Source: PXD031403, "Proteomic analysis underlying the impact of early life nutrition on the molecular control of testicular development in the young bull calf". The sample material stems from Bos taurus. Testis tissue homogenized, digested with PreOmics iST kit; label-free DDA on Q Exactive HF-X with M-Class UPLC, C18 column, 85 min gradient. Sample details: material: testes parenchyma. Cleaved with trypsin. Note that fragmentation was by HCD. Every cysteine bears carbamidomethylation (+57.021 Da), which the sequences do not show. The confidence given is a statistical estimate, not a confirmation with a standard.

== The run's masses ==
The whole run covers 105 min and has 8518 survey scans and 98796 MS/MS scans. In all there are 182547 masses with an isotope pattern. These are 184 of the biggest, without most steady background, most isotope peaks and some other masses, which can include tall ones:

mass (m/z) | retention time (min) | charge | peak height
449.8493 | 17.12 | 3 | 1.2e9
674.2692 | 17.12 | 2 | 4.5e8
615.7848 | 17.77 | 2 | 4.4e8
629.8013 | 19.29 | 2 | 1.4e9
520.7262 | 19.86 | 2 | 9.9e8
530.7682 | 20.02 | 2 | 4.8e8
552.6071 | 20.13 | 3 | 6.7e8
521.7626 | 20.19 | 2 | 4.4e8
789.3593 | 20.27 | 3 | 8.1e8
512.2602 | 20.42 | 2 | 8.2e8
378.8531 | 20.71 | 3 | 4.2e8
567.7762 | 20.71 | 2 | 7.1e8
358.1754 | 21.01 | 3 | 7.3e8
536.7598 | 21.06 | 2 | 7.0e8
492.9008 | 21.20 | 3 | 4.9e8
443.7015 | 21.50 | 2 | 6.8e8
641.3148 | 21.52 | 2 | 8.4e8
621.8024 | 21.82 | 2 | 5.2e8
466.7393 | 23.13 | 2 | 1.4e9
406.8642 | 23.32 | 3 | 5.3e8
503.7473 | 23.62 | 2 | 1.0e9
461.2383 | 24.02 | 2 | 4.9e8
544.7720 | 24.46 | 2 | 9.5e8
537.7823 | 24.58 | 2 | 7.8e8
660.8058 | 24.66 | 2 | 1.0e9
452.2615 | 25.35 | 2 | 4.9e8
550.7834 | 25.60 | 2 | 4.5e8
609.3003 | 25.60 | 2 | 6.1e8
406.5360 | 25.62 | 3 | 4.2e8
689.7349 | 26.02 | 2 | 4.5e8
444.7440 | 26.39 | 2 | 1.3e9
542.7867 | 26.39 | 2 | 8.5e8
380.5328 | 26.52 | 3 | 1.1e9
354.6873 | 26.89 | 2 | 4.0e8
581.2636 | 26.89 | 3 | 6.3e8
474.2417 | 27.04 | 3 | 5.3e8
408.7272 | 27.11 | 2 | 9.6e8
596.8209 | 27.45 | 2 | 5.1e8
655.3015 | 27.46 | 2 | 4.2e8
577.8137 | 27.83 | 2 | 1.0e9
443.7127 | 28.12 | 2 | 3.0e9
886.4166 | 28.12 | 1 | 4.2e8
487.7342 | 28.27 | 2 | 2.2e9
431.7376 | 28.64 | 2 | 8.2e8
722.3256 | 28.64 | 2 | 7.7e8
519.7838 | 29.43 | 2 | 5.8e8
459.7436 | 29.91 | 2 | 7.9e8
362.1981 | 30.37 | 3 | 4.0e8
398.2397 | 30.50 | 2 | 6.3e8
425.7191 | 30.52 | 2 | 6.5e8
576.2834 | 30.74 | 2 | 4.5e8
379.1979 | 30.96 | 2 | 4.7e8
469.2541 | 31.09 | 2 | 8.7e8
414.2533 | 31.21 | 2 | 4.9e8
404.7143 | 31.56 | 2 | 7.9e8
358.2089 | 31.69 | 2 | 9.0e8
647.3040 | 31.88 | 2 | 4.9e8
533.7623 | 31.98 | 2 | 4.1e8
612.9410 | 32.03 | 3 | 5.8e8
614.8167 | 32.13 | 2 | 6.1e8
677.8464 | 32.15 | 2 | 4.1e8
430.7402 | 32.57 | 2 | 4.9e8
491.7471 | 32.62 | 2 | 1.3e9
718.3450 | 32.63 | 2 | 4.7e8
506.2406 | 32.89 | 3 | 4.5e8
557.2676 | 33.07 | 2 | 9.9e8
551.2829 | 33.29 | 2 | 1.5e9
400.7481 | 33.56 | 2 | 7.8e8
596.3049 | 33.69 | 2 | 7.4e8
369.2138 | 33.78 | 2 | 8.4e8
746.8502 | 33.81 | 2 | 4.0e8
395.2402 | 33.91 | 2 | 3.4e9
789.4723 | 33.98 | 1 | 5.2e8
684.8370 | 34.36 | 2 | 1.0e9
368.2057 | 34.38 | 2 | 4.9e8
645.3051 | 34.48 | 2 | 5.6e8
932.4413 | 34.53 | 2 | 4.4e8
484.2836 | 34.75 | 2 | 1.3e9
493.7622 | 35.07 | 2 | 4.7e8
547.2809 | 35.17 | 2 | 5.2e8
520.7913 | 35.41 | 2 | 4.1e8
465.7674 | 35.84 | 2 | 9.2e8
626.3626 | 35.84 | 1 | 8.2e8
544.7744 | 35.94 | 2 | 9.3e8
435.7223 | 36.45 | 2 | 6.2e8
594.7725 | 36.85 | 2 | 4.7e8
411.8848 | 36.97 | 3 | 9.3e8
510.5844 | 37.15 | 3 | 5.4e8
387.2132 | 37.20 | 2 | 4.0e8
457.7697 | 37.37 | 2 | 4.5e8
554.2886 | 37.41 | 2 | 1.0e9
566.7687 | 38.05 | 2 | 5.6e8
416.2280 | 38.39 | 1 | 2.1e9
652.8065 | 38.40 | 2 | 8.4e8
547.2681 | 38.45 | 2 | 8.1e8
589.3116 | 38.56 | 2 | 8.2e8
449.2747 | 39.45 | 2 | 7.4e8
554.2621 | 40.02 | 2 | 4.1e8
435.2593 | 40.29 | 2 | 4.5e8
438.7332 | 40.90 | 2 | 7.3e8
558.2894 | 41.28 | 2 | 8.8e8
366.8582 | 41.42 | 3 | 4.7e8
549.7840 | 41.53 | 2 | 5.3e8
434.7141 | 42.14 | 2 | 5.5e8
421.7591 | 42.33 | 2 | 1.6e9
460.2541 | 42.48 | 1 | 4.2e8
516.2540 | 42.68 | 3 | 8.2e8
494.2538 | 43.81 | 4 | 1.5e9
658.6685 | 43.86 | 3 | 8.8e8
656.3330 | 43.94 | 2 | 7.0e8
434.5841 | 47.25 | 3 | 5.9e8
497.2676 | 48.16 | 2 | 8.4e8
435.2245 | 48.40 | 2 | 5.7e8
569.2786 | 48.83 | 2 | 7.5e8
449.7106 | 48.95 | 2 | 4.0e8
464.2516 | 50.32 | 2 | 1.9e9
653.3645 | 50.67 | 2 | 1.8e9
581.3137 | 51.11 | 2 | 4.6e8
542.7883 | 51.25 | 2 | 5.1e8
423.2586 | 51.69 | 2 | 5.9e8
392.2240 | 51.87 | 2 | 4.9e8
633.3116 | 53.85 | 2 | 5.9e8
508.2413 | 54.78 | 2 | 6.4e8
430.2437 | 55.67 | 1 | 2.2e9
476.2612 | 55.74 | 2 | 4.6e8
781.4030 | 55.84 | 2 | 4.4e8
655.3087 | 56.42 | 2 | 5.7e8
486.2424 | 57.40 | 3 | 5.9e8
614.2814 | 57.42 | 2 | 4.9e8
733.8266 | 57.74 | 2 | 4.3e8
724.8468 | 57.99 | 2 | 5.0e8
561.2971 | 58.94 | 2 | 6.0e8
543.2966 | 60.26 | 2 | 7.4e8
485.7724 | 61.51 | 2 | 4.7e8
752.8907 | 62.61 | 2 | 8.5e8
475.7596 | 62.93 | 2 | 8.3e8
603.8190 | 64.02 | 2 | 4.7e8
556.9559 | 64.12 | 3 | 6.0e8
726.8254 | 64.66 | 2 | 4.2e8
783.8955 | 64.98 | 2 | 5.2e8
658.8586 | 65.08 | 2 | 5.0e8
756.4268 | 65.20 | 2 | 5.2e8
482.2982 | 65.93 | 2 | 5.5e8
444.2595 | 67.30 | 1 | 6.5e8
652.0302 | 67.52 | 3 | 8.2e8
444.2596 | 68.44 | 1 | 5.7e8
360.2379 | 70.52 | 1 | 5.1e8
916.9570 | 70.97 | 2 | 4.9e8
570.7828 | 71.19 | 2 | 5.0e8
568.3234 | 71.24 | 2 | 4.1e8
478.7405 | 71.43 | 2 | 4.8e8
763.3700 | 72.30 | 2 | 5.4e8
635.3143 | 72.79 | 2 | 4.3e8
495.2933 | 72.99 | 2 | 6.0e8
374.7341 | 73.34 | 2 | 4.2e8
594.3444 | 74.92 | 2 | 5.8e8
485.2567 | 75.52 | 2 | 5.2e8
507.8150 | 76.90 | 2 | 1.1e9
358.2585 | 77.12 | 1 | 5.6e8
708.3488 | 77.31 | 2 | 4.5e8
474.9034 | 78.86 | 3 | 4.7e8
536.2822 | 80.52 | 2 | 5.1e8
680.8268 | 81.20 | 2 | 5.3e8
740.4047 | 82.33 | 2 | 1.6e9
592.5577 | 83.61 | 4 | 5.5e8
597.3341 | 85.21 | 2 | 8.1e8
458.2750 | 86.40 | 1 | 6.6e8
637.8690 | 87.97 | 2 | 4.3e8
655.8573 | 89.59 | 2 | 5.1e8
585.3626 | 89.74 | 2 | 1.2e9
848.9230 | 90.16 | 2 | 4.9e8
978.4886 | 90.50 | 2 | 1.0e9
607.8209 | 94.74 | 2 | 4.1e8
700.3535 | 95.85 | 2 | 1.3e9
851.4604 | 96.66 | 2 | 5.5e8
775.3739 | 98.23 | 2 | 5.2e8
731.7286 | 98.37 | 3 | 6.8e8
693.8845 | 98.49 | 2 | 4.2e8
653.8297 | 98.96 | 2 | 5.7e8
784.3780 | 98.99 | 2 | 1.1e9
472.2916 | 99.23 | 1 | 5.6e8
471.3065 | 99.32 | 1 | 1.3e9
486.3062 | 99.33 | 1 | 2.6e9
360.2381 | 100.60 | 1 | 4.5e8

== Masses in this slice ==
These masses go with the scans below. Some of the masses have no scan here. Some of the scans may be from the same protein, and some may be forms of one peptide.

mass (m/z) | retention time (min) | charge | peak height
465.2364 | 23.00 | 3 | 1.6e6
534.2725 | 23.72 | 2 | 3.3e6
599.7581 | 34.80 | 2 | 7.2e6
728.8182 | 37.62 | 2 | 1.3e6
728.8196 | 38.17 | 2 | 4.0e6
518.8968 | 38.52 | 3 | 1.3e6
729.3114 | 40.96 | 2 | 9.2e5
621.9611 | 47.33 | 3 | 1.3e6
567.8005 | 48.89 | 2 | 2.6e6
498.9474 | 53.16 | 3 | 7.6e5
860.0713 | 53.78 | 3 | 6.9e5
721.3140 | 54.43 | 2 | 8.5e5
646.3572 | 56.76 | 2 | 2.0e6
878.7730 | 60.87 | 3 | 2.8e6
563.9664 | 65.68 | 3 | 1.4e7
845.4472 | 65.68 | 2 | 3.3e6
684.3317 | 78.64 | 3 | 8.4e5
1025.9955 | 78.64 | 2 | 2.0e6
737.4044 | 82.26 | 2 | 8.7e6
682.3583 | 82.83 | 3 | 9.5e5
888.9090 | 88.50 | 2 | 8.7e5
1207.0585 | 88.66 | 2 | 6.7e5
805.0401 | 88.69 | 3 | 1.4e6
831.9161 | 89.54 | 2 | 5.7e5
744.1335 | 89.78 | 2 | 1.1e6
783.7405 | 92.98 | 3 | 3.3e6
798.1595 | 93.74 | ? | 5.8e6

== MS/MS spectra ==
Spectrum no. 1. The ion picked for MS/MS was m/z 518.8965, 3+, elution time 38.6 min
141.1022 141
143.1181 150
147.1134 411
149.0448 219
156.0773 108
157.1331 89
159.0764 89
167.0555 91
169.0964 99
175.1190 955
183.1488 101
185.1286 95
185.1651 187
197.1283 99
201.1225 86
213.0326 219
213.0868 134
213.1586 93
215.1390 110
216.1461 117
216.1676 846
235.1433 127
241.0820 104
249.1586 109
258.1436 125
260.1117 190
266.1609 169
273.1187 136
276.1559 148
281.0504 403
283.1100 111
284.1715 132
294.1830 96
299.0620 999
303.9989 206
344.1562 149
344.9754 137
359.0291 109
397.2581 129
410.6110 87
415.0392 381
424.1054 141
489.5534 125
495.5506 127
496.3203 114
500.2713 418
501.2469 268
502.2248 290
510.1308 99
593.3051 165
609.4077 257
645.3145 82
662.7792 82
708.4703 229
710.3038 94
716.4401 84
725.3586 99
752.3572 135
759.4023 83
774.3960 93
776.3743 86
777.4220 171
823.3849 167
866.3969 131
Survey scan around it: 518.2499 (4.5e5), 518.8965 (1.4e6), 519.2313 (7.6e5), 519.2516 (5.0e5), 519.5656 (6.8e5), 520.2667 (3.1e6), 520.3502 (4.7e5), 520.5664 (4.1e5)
Interpreted peaks: none
Matches: unknown

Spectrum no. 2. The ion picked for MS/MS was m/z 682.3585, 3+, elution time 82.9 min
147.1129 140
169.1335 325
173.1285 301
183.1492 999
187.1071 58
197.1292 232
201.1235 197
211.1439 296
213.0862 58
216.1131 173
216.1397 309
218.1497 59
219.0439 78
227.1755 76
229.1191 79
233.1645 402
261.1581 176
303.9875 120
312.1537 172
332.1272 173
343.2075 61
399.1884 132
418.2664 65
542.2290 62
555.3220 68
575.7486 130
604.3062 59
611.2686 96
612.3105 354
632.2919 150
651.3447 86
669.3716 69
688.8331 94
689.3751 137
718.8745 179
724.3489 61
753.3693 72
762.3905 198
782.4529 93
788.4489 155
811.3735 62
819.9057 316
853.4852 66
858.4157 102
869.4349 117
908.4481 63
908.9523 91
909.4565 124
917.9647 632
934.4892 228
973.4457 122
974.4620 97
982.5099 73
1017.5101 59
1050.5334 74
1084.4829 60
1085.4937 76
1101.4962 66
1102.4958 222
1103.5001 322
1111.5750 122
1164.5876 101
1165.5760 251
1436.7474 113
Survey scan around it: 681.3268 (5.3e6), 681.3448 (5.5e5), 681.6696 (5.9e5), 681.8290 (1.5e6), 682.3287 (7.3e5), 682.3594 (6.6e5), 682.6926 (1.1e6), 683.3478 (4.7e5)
Interpreted peaks: y1 +K = 147.1129 | y2 +A = 218.1497 | y4 +SI = 418.2664 | y5 +H = 555.3220 | y6 +N = 669.3716 | y7 +L = 782.4529 | y8 +A = 853.4852 | y10 +EE = 1111.5750 | y13 +PDL = 1436.7474 | y13++ = 718.8745 | y14++ +S = 762.3905 | y15++ +D = 819.9057 | y16++ +V = 869.4349 | y17++ +P = 917.9647 | y17+++ = 612.3105 | b2 +PI = 211.1439 | b9 = 934.4892 | y2-NH3 = 201.1235 | y17-H2O++ = 908.9523 | y17-NH3++ = 909.4565 | a2 = 183.1492 | int PV-CO = 169.1335 | int PV = 197.1292 | int PD = 213.0862 | int DL = 229.1191 | int PVD = 312.1537 | int PVDS = 399.1884 | int PVDSPD = 611.2686
Matches:
* PIPVDSPDLEEALNHSIAK | 99%
From: Kininogen-2 (KNG2, P01045)

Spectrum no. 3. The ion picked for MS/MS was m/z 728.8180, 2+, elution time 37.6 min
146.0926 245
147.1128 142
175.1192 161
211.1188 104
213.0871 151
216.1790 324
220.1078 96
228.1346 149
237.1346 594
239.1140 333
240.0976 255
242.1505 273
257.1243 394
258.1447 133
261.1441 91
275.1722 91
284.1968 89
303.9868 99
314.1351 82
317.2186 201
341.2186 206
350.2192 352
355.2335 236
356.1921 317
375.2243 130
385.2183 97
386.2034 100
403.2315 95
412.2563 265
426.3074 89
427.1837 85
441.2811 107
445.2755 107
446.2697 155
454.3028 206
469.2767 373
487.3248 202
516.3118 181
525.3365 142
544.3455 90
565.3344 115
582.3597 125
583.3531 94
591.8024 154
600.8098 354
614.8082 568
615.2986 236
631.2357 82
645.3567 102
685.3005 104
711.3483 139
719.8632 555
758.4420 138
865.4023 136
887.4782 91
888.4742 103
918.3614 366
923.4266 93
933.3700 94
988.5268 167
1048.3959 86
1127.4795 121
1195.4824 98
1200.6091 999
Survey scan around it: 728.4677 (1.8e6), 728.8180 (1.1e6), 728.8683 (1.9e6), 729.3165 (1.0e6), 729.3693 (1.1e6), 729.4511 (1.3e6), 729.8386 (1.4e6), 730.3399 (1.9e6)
Interpreted peaks: y2 +IE = 261.1441 | y8 = 865.4023 | y10 +DM(ox) = 1127.4795 | b4-H2O = 427.1837 | b6-H2O = 631.2357
Matches:
* ESIDM(ox)GMNSSKIE | 90%
From: Adrenodoxin, mitochondrial (FDX1, P00257)
Apparently also in the isolation window: QQPDTELEIQQK, charge 2, m/z 728.87; its peaks: y1 = 147.1128 | b2 = 257.1243 | y2 = 275.1722 | y3 = 403.2315 | y4 = 516.3118 | y5 = 645.3567 | y6 = 758.4420 | y7 = 887.4782 | y8 = 988.5268 | y10 = 1200.6091

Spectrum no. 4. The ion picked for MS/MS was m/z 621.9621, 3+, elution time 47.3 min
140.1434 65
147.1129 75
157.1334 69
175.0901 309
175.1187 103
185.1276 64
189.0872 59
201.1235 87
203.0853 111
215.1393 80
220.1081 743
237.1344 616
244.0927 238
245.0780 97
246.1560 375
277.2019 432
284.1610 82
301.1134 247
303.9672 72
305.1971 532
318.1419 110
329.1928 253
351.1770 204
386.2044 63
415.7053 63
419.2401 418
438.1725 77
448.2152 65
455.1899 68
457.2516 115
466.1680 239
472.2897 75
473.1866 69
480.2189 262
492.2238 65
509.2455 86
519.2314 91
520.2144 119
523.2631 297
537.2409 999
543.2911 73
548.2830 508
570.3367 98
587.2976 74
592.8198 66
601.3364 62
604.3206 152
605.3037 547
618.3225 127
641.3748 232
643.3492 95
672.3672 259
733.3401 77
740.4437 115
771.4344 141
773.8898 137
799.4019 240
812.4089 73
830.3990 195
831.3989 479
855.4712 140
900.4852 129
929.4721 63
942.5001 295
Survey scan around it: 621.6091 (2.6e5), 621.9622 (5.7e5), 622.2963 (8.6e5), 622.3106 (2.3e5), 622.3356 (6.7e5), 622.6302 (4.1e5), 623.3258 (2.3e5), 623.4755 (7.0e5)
Interpreted peaks: y1 +R = 175.1187 | y2 +A = 246.1560 | y4 +SD = 448.2152 | y6 +AV = 618.3225 | y7 +D = 733.3401 | y8 +P = 830.3990 | y8++ = 415.7053 | y9 +V = 929.4721 | y10++ +R = 543.2911 | y11++ +V = 592.8198 | y12++ +T = 643.3492 | y14++ +NM(ox) = 773.8898 | y15++ +D = 831.3989 | b2 +AM = 203.0853 | y15-CH4SO++ = 799.4019 | a2 = 175.0901
Matches:
* AMDNM(ox)TVRVPDAVSDAR | 99%
From: Adrenodoxin, mitochondrial (FDX1, P00257)
Apparently also in the isolation window: EDVEVAESPLR, charge 2, m/z 622.31; its peaks: b2 = 245.0780 | y4 = 472.2897 | b4 = 473.1866 | y6 = 672.3672 | y7 = 771.4344 | y8 = 900.4852

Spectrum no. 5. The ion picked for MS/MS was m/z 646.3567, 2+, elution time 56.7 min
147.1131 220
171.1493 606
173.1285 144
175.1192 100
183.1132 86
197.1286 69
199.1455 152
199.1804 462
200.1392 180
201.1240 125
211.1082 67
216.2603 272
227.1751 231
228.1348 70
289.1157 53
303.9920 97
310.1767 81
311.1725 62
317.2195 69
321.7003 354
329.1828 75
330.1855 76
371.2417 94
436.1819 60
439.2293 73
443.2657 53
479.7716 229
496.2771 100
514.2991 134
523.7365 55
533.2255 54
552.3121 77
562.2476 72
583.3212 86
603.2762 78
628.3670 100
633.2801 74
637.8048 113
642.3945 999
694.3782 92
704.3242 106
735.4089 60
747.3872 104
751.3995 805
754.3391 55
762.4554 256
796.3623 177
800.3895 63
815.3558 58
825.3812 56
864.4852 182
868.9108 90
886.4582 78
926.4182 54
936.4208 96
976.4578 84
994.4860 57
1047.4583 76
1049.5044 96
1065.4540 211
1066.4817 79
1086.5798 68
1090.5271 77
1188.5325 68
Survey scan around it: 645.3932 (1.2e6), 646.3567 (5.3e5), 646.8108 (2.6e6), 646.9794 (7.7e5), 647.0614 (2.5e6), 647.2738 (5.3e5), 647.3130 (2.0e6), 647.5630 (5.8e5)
Interpreted peaks: none
Matches: no peptide assigned

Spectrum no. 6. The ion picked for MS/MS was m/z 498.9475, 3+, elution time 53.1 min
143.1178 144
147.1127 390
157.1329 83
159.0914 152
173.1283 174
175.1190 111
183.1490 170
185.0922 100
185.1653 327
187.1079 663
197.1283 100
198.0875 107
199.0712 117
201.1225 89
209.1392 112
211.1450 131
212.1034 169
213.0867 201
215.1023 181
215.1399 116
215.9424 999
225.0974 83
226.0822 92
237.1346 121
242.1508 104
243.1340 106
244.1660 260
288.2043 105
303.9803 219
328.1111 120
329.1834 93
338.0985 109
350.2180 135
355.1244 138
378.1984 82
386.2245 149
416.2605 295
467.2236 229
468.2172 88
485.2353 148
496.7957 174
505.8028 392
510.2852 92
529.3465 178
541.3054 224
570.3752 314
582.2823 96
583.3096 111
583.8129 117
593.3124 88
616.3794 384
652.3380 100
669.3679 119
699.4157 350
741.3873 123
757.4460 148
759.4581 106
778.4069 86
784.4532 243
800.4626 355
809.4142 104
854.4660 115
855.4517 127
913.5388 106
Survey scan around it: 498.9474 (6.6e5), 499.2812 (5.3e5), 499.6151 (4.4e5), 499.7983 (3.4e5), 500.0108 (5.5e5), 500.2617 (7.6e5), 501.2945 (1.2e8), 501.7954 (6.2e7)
Interpreted peaks: y1 +K = 147.1127 | y2 +P = 244.1660 | y5 +AVR = 570.3752 | y6 +E = 699.4157 | y7 +T = 800.4626 | y8 +L = 913.5388 | y9++ +P = 505.8028 | b4 = 485.2353 | b5 +P = 582.2823 | y9-H2O++ = 496.7957 | b2-H2O = 225.0974 | b2-NH3 = 226.0822 | b3-NH3 = 355.1244 | b4-H2O = 467.2236 | b7-H2O = 778.4069
Matches:
* QNELPLTEAVRPK | 99%
From: Synapse-associated protein 1 (SYAP1, G5E547)
Apparently also in the isolation window: LVHVSSEGASLQLR, charge 3, m/z 499.28; its peaks: y1 = 175.1190 | y2 = 288.2043 | b3 = 350.2180 | y3 = 416.2605 | y4 = 529.3465 | y5 = 616.3794 | b8 = 809.4142

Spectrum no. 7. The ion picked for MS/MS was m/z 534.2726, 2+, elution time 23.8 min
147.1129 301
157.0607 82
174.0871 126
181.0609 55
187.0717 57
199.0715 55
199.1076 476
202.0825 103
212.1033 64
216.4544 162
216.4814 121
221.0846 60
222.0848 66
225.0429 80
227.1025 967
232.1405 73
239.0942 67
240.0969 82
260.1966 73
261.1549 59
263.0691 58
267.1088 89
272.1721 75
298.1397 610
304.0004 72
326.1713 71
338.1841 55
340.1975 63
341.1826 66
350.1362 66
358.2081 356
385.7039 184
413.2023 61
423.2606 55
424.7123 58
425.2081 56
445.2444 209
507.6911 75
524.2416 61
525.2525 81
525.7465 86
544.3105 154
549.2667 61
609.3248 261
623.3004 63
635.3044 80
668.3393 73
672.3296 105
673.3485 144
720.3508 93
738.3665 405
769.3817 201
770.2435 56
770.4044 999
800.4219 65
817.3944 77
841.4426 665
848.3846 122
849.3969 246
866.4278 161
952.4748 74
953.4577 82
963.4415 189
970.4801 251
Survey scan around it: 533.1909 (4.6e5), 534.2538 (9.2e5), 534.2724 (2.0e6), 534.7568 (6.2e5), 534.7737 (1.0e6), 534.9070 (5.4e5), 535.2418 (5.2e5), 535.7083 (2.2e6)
Interpreted peaks: y1 +K = 147.1129 | y2 +N = 261.1549 | y3 +P = 358.2081 | y4 +S = 445.2444 | y5 +V = 544.3105 | y6 +E = 673.3485 | y7 +P = 770.4044 | y7++ = 385.7039 | y8 +A = 841.4426 | y9 +E = 970.4801 | b2 +PE = 227.1025 | b3 +A = 298.1397 | b5 +PE = 524.2416 | b6 +V = 623.3004 | y3-H2O = 340.1975 | y3-NH3 = 341.1826 | y9-H2O = 952.4748 | y9-NH3 = 953.4577 | a2 = 199.1076 | int PN = 212.1033 | int PEV = 326.1713 | int PEVS = 413.2023
Matches:
* PEAPEVSPNK | 90%

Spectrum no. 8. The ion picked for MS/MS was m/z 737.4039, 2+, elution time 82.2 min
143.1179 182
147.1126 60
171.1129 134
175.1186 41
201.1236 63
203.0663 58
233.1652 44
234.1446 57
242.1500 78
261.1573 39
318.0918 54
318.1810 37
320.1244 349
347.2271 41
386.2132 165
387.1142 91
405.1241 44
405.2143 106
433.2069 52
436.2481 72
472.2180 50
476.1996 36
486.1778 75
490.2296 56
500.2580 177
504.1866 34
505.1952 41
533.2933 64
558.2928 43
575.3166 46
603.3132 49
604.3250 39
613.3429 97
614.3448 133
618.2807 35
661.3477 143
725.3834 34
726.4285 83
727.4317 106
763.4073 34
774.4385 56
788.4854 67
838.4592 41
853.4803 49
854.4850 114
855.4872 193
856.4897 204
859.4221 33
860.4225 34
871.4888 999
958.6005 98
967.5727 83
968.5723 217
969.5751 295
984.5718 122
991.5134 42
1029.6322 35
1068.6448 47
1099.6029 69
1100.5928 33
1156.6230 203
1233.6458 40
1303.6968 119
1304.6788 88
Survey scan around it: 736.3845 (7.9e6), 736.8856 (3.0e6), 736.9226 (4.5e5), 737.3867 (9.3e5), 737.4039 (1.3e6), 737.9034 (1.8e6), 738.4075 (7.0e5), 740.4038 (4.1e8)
Interpreted peaks: y1 +K = 147.1126 | y5 = 533.2933 | y6 +A = 604.3250 | y7 +G = 661.3477 | y8 +L = 774.4385 | y9 +P = 871.4888 | y9++ = 436.2481 | y10 +L = 984.5718 | y11 +D = 1099.6029 | y12 +G = 1156.6230 | y13 +F = 1303.6968 | b2 +AV = 171.1129 | b3 +F = 318.1810 | b5 +GD = 490.2296 | b6 +L = 603.3132 | y9-H2O = 853.4803 | b5-H2O = 472.2180 | a2 = 143.1179 | a6 = 575.3166 | int LGA = 242.1500 | int FGD = 320.1244 | int FGDL = 433.2069
Matches:
* AVFGDLPLGAGTVEK | 99%
From: Galactose mutarotase (GALM, Q5EA79)
Apparently also in the isolation window: SDDSVIQLLNPNR, charge 2, m/z 735.88; its peaks: y1 = 175.1186 | b2 = 203.0663 | b3 = 318.0918 | y3 = 386.2132 | b4 = 405.1241 | y4 = 500.2580 | y5 = 613.3429 | y6 = 726.4285 | y7 = 854.4850 | y8 = 967.5727

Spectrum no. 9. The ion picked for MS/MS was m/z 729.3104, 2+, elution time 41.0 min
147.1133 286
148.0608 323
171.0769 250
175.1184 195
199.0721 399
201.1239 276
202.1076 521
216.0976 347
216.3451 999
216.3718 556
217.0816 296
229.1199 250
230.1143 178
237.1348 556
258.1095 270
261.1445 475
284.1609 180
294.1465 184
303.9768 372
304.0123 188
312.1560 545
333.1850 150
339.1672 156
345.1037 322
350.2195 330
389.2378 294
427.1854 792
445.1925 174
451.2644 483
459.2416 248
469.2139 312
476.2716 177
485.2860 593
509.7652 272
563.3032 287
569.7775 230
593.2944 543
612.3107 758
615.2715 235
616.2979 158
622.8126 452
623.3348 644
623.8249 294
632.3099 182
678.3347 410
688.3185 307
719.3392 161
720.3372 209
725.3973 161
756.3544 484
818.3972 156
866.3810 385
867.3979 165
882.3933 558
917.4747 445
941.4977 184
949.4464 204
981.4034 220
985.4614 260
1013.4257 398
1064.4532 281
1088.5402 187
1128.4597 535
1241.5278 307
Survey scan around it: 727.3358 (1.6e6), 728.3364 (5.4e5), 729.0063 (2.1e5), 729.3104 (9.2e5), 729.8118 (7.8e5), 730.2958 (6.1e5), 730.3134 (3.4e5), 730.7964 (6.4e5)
Interpreted peaks: y1 +E = 148.0608 | y2 +I = 261.1445 | y3 +K = 389.2378 | y4 +S = 476.2716 | y5 +S = 563.3032 | y6 +N(deam) = 678.3347 | y8 +GM(ox) = 882.3933 | y9 +M = 1013.4257 | y10 +D = 1128.4597 | y11 +I = 1241.5278 | b2 +ES = 217.0816 | b4 +ID = 445.1925 | y4-NH3 = 459.2416 | y10-CH4SO = 1064.4532 | b2-H2O = 199.0721 | b3-H2O = 312.1560 | b4-H2O = 427.1854
Matches:
* ESIDMGM(ox)N(deam)SSKIE | 90%
* ESIDM(ox)GMN(deam)SSKIE | 5%
These differ only in where the modification sits.
From: Adrenodoxin, mitochondrial (FDX1, P00257)

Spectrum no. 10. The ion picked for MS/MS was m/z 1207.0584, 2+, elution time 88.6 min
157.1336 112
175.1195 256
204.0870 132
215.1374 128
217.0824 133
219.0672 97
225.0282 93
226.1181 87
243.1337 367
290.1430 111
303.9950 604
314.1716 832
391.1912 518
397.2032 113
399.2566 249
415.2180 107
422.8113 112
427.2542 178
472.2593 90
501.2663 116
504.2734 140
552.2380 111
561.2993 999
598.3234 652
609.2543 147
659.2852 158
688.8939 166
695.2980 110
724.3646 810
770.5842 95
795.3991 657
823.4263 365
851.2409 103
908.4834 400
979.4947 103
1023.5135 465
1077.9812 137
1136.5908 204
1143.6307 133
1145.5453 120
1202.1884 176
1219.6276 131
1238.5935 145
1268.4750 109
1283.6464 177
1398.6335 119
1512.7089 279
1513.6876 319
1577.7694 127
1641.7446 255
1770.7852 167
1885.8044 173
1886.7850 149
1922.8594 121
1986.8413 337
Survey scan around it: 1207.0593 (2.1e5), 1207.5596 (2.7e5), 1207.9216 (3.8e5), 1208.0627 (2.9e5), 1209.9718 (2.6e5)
Interpreted peaks: y1 +R = 175.1195 | y2 +D = 290.1430 | y3 +T = 391.1912 | y4 +L = 504.2734 | y5 +G = 561.2993 | y6 +Y = 724.3646 | y7 +A = 795.3991 | y8 +L = 908.4834 | y9 +D = 1023.5135 | y10 +L = 1136.5908 | y11 +M(ox) = 1283.6464 | y12 +D = 1398.6335 | y13 +N = 1512.7089 | y14 +E = 1641.7446 | y15 +E = 1770.7852 | y16 +D = 1885.8044 | y17 +T = 1986.8413 | b2 +LE = 243.1337 | b3 +A = 314.1716 | b4 +I = 427.2542 | y11-CH4SO = 1219.6276 | y17-CH4SO = 1922.8594 | a2 = 215.1374 | int TD = 217.0824 | int EAIT = 415.2180
Matches:
* LEAITDEENDM(ox)LDLAYGLTDR | 99%
From: Adrenodoxin, mitochondrial (FDX1, P00257)

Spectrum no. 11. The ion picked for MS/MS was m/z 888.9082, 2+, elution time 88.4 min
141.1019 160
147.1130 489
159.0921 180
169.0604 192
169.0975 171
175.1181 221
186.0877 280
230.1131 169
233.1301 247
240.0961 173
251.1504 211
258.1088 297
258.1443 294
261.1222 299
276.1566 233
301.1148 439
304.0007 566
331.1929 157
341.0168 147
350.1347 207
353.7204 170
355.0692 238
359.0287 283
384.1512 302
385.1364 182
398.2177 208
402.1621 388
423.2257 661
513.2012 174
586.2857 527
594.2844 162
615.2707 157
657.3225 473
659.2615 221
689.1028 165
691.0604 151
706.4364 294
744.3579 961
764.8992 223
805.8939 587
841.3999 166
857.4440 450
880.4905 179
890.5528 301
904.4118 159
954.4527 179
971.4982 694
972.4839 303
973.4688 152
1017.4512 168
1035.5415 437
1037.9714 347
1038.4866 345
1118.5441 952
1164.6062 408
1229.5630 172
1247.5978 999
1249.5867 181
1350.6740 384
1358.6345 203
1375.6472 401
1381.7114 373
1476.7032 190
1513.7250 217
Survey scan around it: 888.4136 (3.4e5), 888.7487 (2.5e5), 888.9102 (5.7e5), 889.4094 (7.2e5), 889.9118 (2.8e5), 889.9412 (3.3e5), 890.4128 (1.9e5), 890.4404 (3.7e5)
Interpreted peaks: y1 +K = 147.1130 | y2 +E = 276.1566 | y3 +F = 423.2257 | y4 +Y = 586.2857 | y5 +A = 657.3225 | y6 +S = 744.3579 | y7 +L = 857.4440 | y8 +N = 971.4982 | y9 +F = 1118.5441 | y10 +E = 1247.5978 | y11 +Q = 1375.6472 | y12 +T = 1476.7032 | b2 +AN = 186.0877 | b3 +D = 301.1148 | b4 +T = 402.1621 | b6 +QE = 659.2615 | y2-H2O = 258.1443 | y8-NH3 = 954.4527 | y11-NH3 = 1358.6345 | b2-NH3 = 169.0604 | b4-H2O = 384.1512 | b4-NH3 = 385.1364 | b5-NH3 = 513.2012 | int TQ = 230.1131 | int QE-H2O = 240.0961 | int QE = 258.1088
Matches:
* ANDTQEFNLSAYFEK | 99%
From: Dual specificity protein phosphatase (DUSP3, A7YY43)

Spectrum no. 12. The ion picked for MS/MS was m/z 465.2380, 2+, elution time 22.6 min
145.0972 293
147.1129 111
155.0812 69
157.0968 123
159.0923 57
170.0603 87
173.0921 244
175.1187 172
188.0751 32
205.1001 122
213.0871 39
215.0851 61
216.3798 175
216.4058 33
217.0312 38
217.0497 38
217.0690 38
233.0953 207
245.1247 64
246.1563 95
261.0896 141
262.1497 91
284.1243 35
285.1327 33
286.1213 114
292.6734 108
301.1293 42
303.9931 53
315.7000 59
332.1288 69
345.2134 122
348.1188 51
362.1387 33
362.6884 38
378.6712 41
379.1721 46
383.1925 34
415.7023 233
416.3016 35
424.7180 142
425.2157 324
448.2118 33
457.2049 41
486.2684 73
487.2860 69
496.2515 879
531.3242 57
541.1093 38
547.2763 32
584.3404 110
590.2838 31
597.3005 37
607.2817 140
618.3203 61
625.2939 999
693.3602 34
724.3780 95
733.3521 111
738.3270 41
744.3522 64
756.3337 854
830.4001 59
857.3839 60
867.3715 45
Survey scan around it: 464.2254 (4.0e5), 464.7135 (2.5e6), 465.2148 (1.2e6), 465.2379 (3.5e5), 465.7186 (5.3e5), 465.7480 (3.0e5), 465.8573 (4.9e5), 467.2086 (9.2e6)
Against scan 4, this peptide measures about 934.40 Da lighter. The peaks in common include scan 4's y1, y2, y4, y6, y7, y8 and y8++.
Interpreted peaks: y1 +R = 175.1187 | y2 +A = 246.1563 | y4 +SD = 448.2118 | y6 +AV = 618.3203 | y7 +D = 733.3521 | y8 +P = 830.4001 | y8++ = 415.7023 | b4 = 383.1925
Matches:
* VPDAVSDAR | 90%
From: Adrenodoxin, mitochondrial (FDX1, P00257)
Apparently also in the isolation window: ATMEAYSR, charge 2, m/z 464.71; its peaks: b2 = 173.0921 | y2 = 262.1497 | y3 = 425.2157 | y4 = 496.2515 | y5 = 625.2939 | y6 = 756.3337 | y7 = 857.3839

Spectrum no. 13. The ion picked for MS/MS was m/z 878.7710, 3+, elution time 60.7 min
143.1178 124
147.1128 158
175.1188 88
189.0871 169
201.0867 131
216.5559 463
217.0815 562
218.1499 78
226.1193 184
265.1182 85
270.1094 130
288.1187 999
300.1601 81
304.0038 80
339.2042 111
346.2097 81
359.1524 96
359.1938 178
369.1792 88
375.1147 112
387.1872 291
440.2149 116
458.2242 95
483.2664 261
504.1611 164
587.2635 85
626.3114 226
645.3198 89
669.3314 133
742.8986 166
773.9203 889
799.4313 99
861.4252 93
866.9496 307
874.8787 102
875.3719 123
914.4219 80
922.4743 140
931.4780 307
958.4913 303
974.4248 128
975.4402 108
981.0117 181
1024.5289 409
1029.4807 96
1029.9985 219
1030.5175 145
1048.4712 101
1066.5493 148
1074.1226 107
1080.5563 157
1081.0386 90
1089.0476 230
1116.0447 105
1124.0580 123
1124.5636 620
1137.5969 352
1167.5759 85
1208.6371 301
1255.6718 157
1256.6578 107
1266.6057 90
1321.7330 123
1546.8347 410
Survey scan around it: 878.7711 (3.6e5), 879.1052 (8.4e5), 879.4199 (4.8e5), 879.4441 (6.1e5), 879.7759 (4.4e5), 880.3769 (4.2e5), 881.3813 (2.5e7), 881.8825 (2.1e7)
Interpreted peaks: y1 +K = 147.1128 | y2 +A = 218.1499 | y3 +Q = 346.2097 | y4 +H = 483.2664 | y10 = 1137.5969 | y11 +A = 1208.6371 | y12 +L = 1321.7330 | y14 +PQ = 1546.8347 | y14++ = 773.9203 | y16++ +GE = 866.9496 | y17++ +E = 931.4780 | y18++ +V = 981.0117 | y19++ +S = 1024.5289 | y20++ +E = 1089.0476 | y21++ +A = 1124.5636 | b2 +SE = 217.0815 | b3 +A = 288.1187 | b4 +V = 387.1872 | b5 +A = 458.2242 | b6 +E = 587.2635 | y17-H2O++ = 922.4743 | y21-NH3++ = 1116.0447 | b3-H2O = 270.1094 | b4-H2O = 369.1792 | b5-H2O = 440.2149 | a2 = 189.0871 | a4 = 359.1938 | int EA = 201.0867 | int PQ = 226.1193 | int PQL = 339.2042
Matches:
* SEAVAESVEGEPQLAGNQELLHQAK | 99%
From: Synapse-associated protein 1 (SYAP1, G5E547)

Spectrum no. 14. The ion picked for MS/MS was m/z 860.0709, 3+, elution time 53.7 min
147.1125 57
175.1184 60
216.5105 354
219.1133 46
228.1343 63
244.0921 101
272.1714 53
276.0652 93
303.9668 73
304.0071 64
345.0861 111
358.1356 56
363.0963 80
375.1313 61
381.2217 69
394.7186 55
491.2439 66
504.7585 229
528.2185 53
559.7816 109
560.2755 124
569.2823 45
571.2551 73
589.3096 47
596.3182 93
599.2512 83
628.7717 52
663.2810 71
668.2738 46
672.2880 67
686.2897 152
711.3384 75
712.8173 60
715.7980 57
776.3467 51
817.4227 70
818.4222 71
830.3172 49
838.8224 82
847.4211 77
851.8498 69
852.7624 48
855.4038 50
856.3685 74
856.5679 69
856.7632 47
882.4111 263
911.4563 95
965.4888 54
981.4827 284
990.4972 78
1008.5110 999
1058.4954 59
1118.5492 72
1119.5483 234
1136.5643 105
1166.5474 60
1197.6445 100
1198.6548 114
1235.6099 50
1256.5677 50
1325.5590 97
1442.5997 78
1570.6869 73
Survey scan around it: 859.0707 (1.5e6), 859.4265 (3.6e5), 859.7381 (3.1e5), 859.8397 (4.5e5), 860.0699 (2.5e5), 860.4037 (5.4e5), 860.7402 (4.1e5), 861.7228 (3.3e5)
Interpreted peaks: y1 +K = 147.1125 | y3 +PH = 381.2217 | y5 +QS = 596.3182 | y6 +D = 711.3384 | y8 +SL = 911.4563 | y9 +P = 1008.5110 | y9++ = 504.7585 | y10 +Q = 1136.5643 | b2 +NE = 244.0921 | b4 +HF = 528.2185 | b5 +A = 599.2512 | b6 +S = 686.2897 | b8 +PV = 882.4111 | b9 +V = 981.4827 | b9++ = 491.2439 | b10++ +C = 571.2551 | b11++ +D = 628.7717 | b12++ +S = 672.2880 | b14 +VQ = 1570.6869 | y10-H2O = 1118.5492 | y10-NH3 = 1119.5483 | y10-H2O++ = 559.7816 | y10-NH3++ = 560.2755 | b6-H2O = 668.2738 | b12-H2O = 1325.5590 | b12-H2O++ = 663.2810 | b13-H2O++ = 712.8173 | int FA = 219.1133 | int VQ = 228.1343 | int CD = 276.0652 | int CDS-H2O = 345.0861 | int CDS = 363.0963 | int VCD = 375.1313
Matches:
* NEHFASPVVCDSVQPSLDQSPHK | 99%
From: RAB11-binding protein RELCH (RELCH, A0A3Q1M766)

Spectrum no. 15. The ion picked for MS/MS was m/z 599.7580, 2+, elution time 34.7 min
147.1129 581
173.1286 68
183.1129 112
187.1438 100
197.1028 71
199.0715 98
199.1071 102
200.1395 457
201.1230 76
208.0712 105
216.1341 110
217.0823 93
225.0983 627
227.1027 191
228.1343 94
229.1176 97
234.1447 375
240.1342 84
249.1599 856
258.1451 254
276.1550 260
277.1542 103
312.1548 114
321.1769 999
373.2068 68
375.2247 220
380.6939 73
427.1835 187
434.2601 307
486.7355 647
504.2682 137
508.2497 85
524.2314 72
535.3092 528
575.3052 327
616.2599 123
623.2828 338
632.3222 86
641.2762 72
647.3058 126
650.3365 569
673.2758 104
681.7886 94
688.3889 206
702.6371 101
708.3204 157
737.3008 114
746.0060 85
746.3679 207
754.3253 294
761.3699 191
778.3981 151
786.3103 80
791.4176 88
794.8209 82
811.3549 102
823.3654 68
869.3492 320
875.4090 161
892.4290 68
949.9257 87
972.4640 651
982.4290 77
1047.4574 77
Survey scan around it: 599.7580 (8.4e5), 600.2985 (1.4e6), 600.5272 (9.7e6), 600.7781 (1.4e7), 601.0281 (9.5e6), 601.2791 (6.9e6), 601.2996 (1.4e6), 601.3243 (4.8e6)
Relative to scan 9, this peptide measures about 259.10 Da lighter. The peaks in common include that scan's b2. Shifted by that mass: that scan's y8 to 623.2828 (y6 here), y9 to 754.3253 (y7 here), y10 to 869.3492 (y8 here), y11 to 982.4290 (y9 here).
Interpreted peaks: y1 +K = 147.1129 | y2 +S = 234.1447 | y3 +S = 321.1769 | y6 +GMN = 623.2828 | y7 +M = 754.3253 | y8 +D = 869.3492 | y9 +I = 982.4290 | b2 +ES = 217.0823 | y2-H2O = 216.1341 | y7-NH3 = 737.3008 | b2-H2O = 199.0715 | b3-H2O = 312.1548 | b4-H2O = 427.1835
Matches:
* ESIDMGMNSSK | 99%
From: Adrenodoxin, mitochondrial (FDX1, P00257)

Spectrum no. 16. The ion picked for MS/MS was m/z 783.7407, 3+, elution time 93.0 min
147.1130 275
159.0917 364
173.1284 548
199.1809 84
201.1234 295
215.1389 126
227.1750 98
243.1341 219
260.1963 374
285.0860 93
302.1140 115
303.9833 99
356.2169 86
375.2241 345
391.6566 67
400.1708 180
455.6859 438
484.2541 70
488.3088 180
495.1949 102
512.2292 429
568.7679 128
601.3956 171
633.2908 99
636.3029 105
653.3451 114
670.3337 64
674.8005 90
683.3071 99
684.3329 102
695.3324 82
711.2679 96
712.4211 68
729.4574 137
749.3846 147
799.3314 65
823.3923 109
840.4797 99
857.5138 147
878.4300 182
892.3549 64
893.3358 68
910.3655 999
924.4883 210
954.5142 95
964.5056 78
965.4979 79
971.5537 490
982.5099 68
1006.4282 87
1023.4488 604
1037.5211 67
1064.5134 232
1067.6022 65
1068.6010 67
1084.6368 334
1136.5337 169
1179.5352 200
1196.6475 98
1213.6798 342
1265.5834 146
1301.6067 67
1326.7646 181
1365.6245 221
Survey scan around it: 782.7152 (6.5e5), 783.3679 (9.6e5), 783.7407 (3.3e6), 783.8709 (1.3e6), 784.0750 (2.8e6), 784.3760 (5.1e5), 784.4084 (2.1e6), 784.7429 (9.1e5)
Interpreted peaks: y1 +K = 147.1130 | y2 +L = 260.1963 | y3 +D = 375.2241 | y4 +L = 488.3088 | y5 +L = 601.3956 | y6 +Q = 729.4574 | y7 +Q = 857.5138 | y8 +N = 971.5537 | y9 +L = 1084.6368 | y10 +E = 1213.6798 | y11 +L = 1326.7646 | b5 = 495.1949 | b7 +TD = 711.2679 | b8++ +A = 391.6566 | b9 +Q = 910.3655 | b9++ = 455.6859 | b10 +I = 1023.4488 | b10++ = 512.2292 | b11 +L = 1136.5337 | b11++ = 568.7679 | b12 +E = 1265.5834 | b12++ = 633.2908 | y6-NH3 = 712.4211 | y7-NH3 = 840.4797 | y9-NH3 = 1067.6022 | y10-NH3 = 1196.6475 | b9-H2O = 892.3549 | b9-NH3 = 893.3358 | b10-NH3 = 1006.4282 | int IL-CO = 199.1809 | int LE-CO = 215.1389 | int IL = 227.1750 | int LE = 243.1341 | int ILE = 356.2169 | int LNQQ = 484.2541 | y9-NH3 13C = 1068.6010
Matches:
* NGGHETDAQILELNQQLLDLK | 99%
From: Microtubule-associated protein RP/EB family member 3 (MAPRE3, A0AAF6DLX7)

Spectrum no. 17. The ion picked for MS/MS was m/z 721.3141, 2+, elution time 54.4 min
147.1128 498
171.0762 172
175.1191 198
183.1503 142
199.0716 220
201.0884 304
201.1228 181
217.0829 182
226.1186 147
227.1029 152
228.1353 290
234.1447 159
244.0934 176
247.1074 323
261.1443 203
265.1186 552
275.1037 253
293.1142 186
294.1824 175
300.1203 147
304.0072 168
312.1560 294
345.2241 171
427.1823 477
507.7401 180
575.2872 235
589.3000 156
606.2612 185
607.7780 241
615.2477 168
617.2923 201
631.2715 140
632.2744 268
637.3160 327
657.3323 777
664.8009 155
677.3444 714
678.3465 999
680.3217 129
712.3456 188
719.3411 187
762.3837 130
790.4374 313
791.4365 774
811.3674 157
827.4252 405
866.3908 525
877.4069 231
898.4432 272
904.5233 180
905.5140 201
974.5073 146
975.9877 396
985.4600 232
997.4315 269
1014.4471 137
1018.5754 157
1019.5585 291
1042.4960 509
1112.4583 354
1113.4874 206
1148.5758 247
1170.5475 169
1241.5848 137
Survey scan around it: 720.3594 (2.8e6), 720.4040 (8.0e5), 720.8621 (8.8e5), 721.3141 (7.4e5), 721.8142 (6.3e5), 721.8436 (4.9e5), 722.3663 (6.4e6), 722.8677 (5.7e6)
Interpreted peaks: y2 +IE = 261.1443 | y8 = 866.3908 | y9 +M = 997.4315 | y10 +D = 1112.4583 | b2 +ES = 217.0829 | b2-H2O = 199.0716 | b3-H2O = 312.1560 | b4-H2O = 427.1823 | b6-H2O = 615.2477
Matches:
* ESIDMGMN(deam)SSKIE | 30%
From: Adrenodoxin, mitochondrial (FDX1, P00257), if the peptide is right

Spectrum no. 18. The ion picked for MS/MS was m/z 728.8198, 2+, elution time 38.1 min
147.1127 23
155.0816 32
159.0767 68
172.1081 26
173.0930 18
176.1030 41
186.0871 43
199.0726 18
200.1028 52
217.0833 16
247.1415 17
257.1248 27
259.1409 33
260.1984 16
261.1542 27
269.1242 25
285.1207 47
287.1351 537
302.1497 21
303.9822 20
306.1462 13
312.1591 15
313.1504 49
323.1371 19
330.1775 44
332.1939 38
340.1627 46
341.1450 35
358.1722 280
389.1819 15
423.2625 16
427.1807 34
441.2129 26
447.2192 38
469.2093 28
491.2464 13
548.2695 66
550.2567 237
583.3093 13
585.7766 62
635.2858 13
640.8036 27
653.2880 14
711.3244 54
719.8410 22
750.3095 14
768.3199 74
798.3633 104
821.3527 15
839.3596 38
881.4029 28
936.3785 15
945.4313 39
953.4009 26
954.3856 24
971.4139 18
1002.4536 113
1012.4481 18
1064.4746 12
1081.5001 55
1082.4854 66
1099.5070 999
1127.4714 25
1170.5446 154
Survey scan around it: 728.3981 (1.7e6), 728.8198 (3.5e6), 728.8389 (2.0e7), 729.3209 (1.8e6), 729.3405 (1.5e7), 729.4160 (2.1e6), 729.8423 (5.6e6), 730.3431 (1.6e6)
Compared with scan 9, this peptide measures about 0.98 Da lighter. Recurring here: scan 9's b2. Moved by the same mass: that scan's y8 to 881.4029, y9 to 1012.4481, y10 to 1127.4714.
Interpreted peaks: y8 = 881.4029 | y8++ = 441.2129 | y9 +M = 1012.4481 | y10 +D = 1127.4714 | b2 +ES = 217.0833 | y6-H2O++ = 330.1775 | b2-H2O = 199.0726 | b3-H2O = 312.1591 | b4-H2O = 427.1807
Matches:
* ESIDMGM(ox)NSSKIE | 85%
From: Adrenodoxin, mitochondrial (FDX1, P00257)
Apparently also in the isolation window: TGQAPGFSYTDANK, charge 2, m/z 728.84; its peaks: y1 = 147.1127 | b2 = 159.0767 | b3 = 287.1351 | y3 = 332.1939 | b4 = 358.1722 | y4 = 447.2192 | y5 = 548.2695 | y7 = 798.3633 | y8 = 945.4313 | y9 = 1002.4536 | y10 = 1099.5070 | y11 = 1170.5446

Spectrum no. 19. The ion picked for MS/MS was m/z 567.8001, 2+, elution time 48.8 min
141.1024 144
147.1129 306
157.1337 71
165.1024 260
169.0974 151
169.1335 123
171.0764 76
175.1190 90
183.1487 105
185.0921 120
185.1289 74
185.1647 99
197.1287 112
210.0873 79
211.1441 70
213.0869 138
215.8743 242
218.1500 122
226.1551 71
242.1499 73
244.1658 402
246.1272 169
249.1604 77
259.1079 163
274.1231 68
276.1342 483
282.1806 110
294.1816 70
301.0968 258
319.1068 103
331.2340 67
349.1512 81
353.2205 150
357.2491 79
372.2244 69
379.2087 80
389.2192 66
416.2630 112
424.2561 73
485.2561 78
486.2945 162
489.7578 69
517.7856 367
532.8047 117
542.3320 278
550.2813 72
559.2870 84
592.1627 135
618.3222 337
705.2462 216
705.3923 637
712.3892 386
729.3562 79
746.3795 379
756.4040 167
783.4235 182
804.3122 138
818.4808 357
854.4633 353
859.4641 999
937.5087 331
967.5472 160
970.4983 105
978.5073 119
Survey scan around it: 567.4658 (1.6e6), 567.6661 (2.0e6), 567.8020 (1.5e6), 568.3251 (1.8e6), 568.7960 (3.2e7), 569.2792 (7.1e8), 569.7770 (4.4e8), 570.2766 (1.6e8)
Interpreted peaks: y1 +R = 175.1190 | y3 +QL = 416.2630 | y5 +SD = 618.3222 | y6 +Q = 746.3795 | y7 +L = 859.4641 | b2 +FQ = 276.1342 | b3 +L = 389.2192 | y6-NH3 = 729.3562 | y8-NH3 = 970.4983 | y8-H2O++ = 485.2561 | b2-NH3 = 259.1079 | parent-NH3++ = 559.2870
Matches:
* FQLQSDQLR | 99%
From: Galactose mutarotase (GALM, Q5EA79)
Apparently also in the isolation window: ASCLYGQLPK, charge 2, m/z 568.79; its peaks: y1 = 147.1129 | y2 = 244.1658 | b3 = 319.1068 | y3 = 357.2491 | y5 = 542.3320 | y6 = 705.3923 | y7 = 818.4808 | y8 = 978.5073

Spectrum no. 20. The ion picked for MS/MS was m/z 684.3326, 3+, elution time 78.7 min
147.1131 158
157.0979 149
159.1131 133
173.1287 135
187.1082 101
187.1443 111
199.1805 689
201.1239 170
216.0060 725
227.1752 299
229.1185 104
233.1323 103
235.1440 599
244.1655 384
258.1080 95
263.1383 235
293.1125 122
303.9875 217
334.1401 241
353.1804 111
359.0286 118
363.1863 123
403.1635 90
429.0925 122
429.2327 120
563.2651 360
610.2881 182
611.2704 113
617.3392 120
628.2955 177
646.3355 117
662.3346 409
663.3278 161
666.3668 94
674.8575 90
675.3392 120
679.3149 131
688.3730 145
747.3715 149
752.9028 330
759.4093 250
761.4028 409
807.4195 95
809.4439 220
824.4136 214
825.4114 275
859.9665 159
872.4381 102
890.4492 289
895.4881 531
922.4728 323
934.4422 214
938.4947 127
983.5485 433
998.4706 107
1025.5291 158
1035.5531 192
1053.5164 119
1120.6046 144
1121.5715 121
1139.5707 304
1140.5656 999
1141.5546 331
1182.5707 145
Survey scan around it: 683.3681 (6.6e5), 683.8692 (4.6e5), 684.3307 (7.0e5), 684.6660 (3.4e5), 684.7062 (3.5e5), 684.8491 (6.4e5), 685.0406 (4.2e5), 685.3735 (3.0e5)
Interpreted peaks: y1 +K = 147.1131 | y3 +SE = 363.1863 | y5 +AE = 563.2651 | y6 +V = 662.3346 | y7 +V = 761.4028 | y8 +E = 890.4492 | y9 +Y = 1053.5164 | y10 +E = 1182.5707 | b5 = 628.2955 | b8 +LQE = 998.4706 | y8-H2O = 872.4381 | b3-H2O = 353.1804 | b5-H2O = 610.2881 | b5-NH3 = 611.2704
Matches:
* ELQQELQEYEVVAESEK | 99%
From: Synapse-associated protein 1 (SYAP1, G5E547)
Apparently also in the isolation window: SVM(ox)LYAAEMIPK, charge 2, m/z 684.85; its peaks: b2 = 187.1082 | y2 = 244.1655 | y6 = 688.3730 | y7 = 759.4093 | y8 = 922.4728 | y9 = 1035.5531

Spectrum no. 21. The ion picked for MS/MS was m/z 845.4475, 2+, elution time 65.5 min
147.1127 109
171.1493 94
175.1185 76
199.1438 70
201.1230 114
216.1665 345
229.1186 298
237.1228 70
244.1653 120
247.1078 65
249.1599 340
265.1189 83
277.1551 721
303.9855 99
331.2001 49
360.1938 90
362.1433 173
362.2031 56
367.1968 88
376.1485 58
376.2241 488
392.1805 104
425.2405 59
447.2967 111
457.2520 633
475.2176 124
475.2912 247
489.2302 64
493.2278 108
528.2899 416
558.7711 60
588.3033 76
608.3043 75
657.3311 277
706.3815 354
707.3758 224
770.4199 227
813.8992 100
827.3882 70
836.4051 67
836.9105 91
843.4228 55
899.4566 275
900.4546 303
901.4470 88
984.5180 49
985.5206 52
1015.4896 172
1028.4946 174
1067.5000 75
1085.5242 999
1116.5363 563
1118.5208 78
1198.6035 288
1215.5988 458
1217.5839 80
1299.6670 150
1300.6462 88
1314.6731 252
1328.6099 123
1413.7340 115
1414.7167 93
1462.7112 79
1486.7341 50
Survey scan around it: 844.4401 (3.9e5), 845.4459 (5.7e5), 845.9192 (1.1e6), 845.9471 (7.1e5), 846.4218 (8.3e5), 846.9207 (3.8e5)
Interpreted peaks: y1 +K = 147.1127 | y3 +GY = 367.1968 | y6 +PLE = 706.3815 | y8 +GH = 900.4546 | y9 +D = 1015.4896 | y10 +T = 1116.5363 | y10++ = 558.7711 | y11 +V = 1215.5988 | y11++ = 608.3043 | y12 +V = 1314.6731 | y13 +V = 1413.7340 | y13++ = 707.3758 | b2 +YL = 277.1551 | b3 +V = 376.2241 | b4 +V = 475.2912 | b9 = 984.5180 | a2 = 249.1599 | a4 = 447.2967 | b9 13C = 985.5206
Matches:
* YLVVVTDGHPLEGYK | 99%
From: Collagen alpha-1(VI) chain (COL6A1, E1BI98)
Apparently also in the isolation window: VEYTLGEELEAPGQR, charge 2, m/z 845.92; its peaks: y1 = 175.1185 | b2 = 229.1186 | b3 = 392.1805 | y4 = 457.2520 | b4 = 493.2278 | y5 = 528.2899 | y6 = 657.3311 | y7 = 770.4199 | y8 = 899.4566 | y10 = 1085.5242 | y11 = 1198.6035 | y13 = 1462.7112

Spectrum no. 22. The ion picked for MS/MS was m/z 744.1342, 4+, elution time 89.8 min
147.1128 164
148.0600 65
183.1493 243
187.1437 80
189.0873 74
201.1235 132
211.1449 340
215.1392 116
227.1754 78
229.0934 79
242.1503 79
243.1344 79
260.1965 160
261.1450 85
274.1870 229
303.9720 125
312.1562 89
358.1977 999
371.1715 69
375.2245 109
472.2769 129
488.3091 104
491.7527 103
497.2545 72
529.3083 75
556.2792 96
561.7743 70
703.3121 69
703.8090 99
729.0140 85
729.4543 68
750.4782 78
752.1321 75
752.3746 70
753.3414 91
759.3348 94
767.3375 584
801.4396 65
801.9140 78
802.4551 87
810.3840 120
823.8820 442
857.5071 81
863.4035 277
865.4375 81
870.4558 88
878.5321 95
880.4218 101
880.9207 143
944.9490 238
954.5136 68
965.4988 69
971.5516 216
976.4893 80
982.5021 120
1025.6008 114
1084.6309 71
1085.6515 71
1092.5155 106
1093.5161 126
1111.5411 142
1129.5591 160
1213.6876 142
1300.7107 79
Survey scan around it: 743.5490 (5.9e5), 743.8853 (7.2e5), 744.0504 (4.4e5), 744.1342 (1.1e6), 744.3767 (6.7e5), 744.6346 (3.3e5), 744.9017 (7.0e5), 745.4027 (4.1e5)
Interpreted peaks: y1 +K = 147.1128 | y2 +L = 260.1965 | y3 +D = 375.2245 | y4 +L = 488.3091 | y6 +QL = 729.4543 | y7 +Q = 857.5071 | y8 +N = 971.5516 | y9 +L = 1084.6309 | y10 +E = 1213.6876 | b14++ = 703.3121 | b15++ +Q = 767.3375 | b16++ +I = 823.8820 | b17++ +L = 880.4218 | b18++ +E = 944.9490 | y3-NH3 = 358.1977 | y8-NH3 = 954.5136 | int LE-CO = 215.1392 | int IL = 227.1754 | int QI = 242.1503 | int LE = 243.1344 | b14++ 13C = 703.8090 | b17++ 13C = 880.9207
Matches:
* NPPSARN(deam)GGHETDAQILELNQQLLDLK with an M+1 precursor | 80%
* N(deam)PPSARNGGHETDAQILELNQQLLDLK with an M+1 precursor | 10%
From: Microtubule-associated protein RP/EB family member 3 (MAPRE3, A0AAF6DLX7)

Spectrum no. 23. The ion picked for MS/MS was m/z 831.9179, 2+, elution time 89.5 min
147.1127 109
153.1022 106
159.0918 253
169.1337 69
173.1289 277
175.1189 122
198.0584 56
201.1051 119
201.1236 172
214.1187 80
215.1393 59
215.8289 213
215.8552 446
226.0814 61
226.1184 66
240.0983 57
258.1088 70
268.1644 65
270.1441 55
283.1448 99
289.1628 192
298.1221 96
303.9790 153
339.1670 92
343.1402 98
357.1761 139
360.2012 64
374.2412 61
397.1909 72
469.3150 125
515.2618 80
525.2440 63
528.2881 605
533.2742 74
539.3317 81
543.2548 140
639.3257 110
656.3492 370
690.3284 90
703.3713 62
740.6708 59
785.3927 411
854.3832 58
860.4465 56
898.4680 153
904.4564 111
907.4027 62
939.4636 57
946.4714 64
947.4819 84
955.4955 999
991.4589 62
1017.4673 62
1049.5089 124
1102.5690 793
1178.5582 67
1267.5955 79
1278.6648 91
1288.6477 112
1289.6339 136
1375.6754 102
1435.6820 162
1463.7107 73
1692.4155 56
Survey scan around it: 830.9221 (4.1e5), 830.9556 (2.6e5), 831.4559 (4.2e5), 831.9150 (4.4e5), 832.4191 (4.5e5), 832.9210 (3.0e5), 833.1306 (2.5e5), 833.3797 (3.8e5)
Interpreted peaks: y1 +R = 175.1189 | y3 +GG = 289.1628 | y4 +A = 360.2012 | y6 +PA = 528.2881 | y7 +Q = 656.3492 | y8 +E = 785.3927 | y9 +L = 898.4680 | y10 +G = 955.4955 | y11 +F = 1102.5690 | y12 +W = 1288.6477 | y13 +S = 1375.6754 | b2 +SL = 201.1236 | y7-NH3 = 639.3257 | b3-H2O = 270.1441 | b4-H2O = 357.1761 | b5-H2O = 543.2548 | b6-H2O = 690.3284 | a2 = 173.1289 | int QP = 226.1184 | int EQ-H2O = 240.0983 | int EQ = 258.1088 | imm(W) = 159.0918
Matches:
* SLSSWFGLEQPAAGGR | 99%
From: Synapse-associated protein 1 (SYAP1, G5E547)

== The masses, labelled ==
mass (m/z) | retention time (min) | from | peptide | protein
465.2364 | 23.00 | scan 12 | VPDAVSDAR | FDX1
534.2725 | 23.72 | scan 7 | PEAPEVSPNK | -
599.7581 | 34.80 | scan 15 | ESIDMGMNSSK | FDX1
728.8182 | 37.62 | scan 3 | ESIDM(ox)GMNSSKIE | FDX1
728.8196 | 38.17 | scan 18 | ESIDMGM(ox)NSSKIE | FDX1
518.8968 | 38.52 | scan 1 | unlabelled | -
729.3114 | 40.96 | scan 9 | ESIDMGM(ox)N(deam)SSKIE (site uncertain) | FDX1
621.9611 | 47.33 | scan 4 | AMDNM(ox)TVRVPDAVSDAR | FDX1
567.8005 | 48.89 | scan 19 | FQLQSDQLR | GALM
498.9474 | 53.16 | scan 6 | QNELPLTEAVRPK | SYAP1
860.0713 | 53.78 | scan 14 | NEHFASPVVCDSVQPSLDQSPHK | RELCH
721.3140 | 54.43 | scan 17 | ESIDMGMN(deam)SSKIE (only a guess) | FDX1, if the peptide is right
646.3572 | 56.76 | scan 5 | unlabelled | -
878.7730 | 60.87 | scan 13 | SEAVAESVEGEPQLAGNQELLHQAK | SYAP1
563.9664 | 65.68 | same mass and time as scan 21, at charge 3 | YLVVVTDGHPLEGYK | COL6A1
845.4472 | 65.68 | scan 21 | YLVVVTDGHPLEGYK | COL6A1
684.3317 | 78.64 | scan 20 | ELQQELQEYEVVAESEK | SYAP1
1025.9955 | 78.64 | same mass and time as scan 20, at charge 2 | ELQQELQEYEVVAESEK | SYAP1
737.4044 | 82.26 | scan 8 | AVFGDLPLGAGTVEK | GALM
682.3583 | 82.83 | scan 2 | PIPVDSPDLEEALNHSIAK | KNG2
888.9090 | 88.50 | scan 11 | ANDTQEFNLSAYFEK | DUSP3
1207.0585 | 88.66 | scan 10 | LEAITDEENDM(ox)LDLAYGLTDR | FDX1
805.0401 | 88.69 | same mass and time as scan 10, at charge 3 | LEAITDEENDM(ox)LDLAYGLTDR | FDX1
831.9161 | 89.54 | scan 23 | SLSSWFGLEQPAAGGR | SYAP1
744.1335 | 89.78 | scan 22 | NPPSARN(deam)GGHETDAQILELNQQLLDLK with an M+1 precursor (uncertain) | MAPRE3
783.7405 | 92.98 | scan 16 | NGGHETDAQILELNQQLLDLK | MAPRE3
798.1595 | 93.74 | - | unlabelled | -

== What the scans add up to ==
- Scans 3, 4, 9, 10, 12, 15 and 18: 5 peptides of Adrenodoxin, mitochondrial (FDX1, P00257). These scans cover residues 125-145 and 157-186 of its 186 residues. Scan 17 may belong here too.
- Scans 6, 13, 20 and 23: 4 peptides of Synapse-associated protein 1 (SYAP1, G5E547). These scans cover residues 4-19, 37-61, 241-253 and 332-348 of its 365 residues.
- Scans 8 and 19: 2 peptides of Galactose mutarotase (GALM, Q5EA79). These scans cover residues 7-30 of its 342 residues.
- Scans 16 and 22: 2 peptides of Microtubule-associated protein RP/EB family member 3 (MAPRE3, A0AAF6DLX7). These scans cover residues 203-229 of its 297 residues.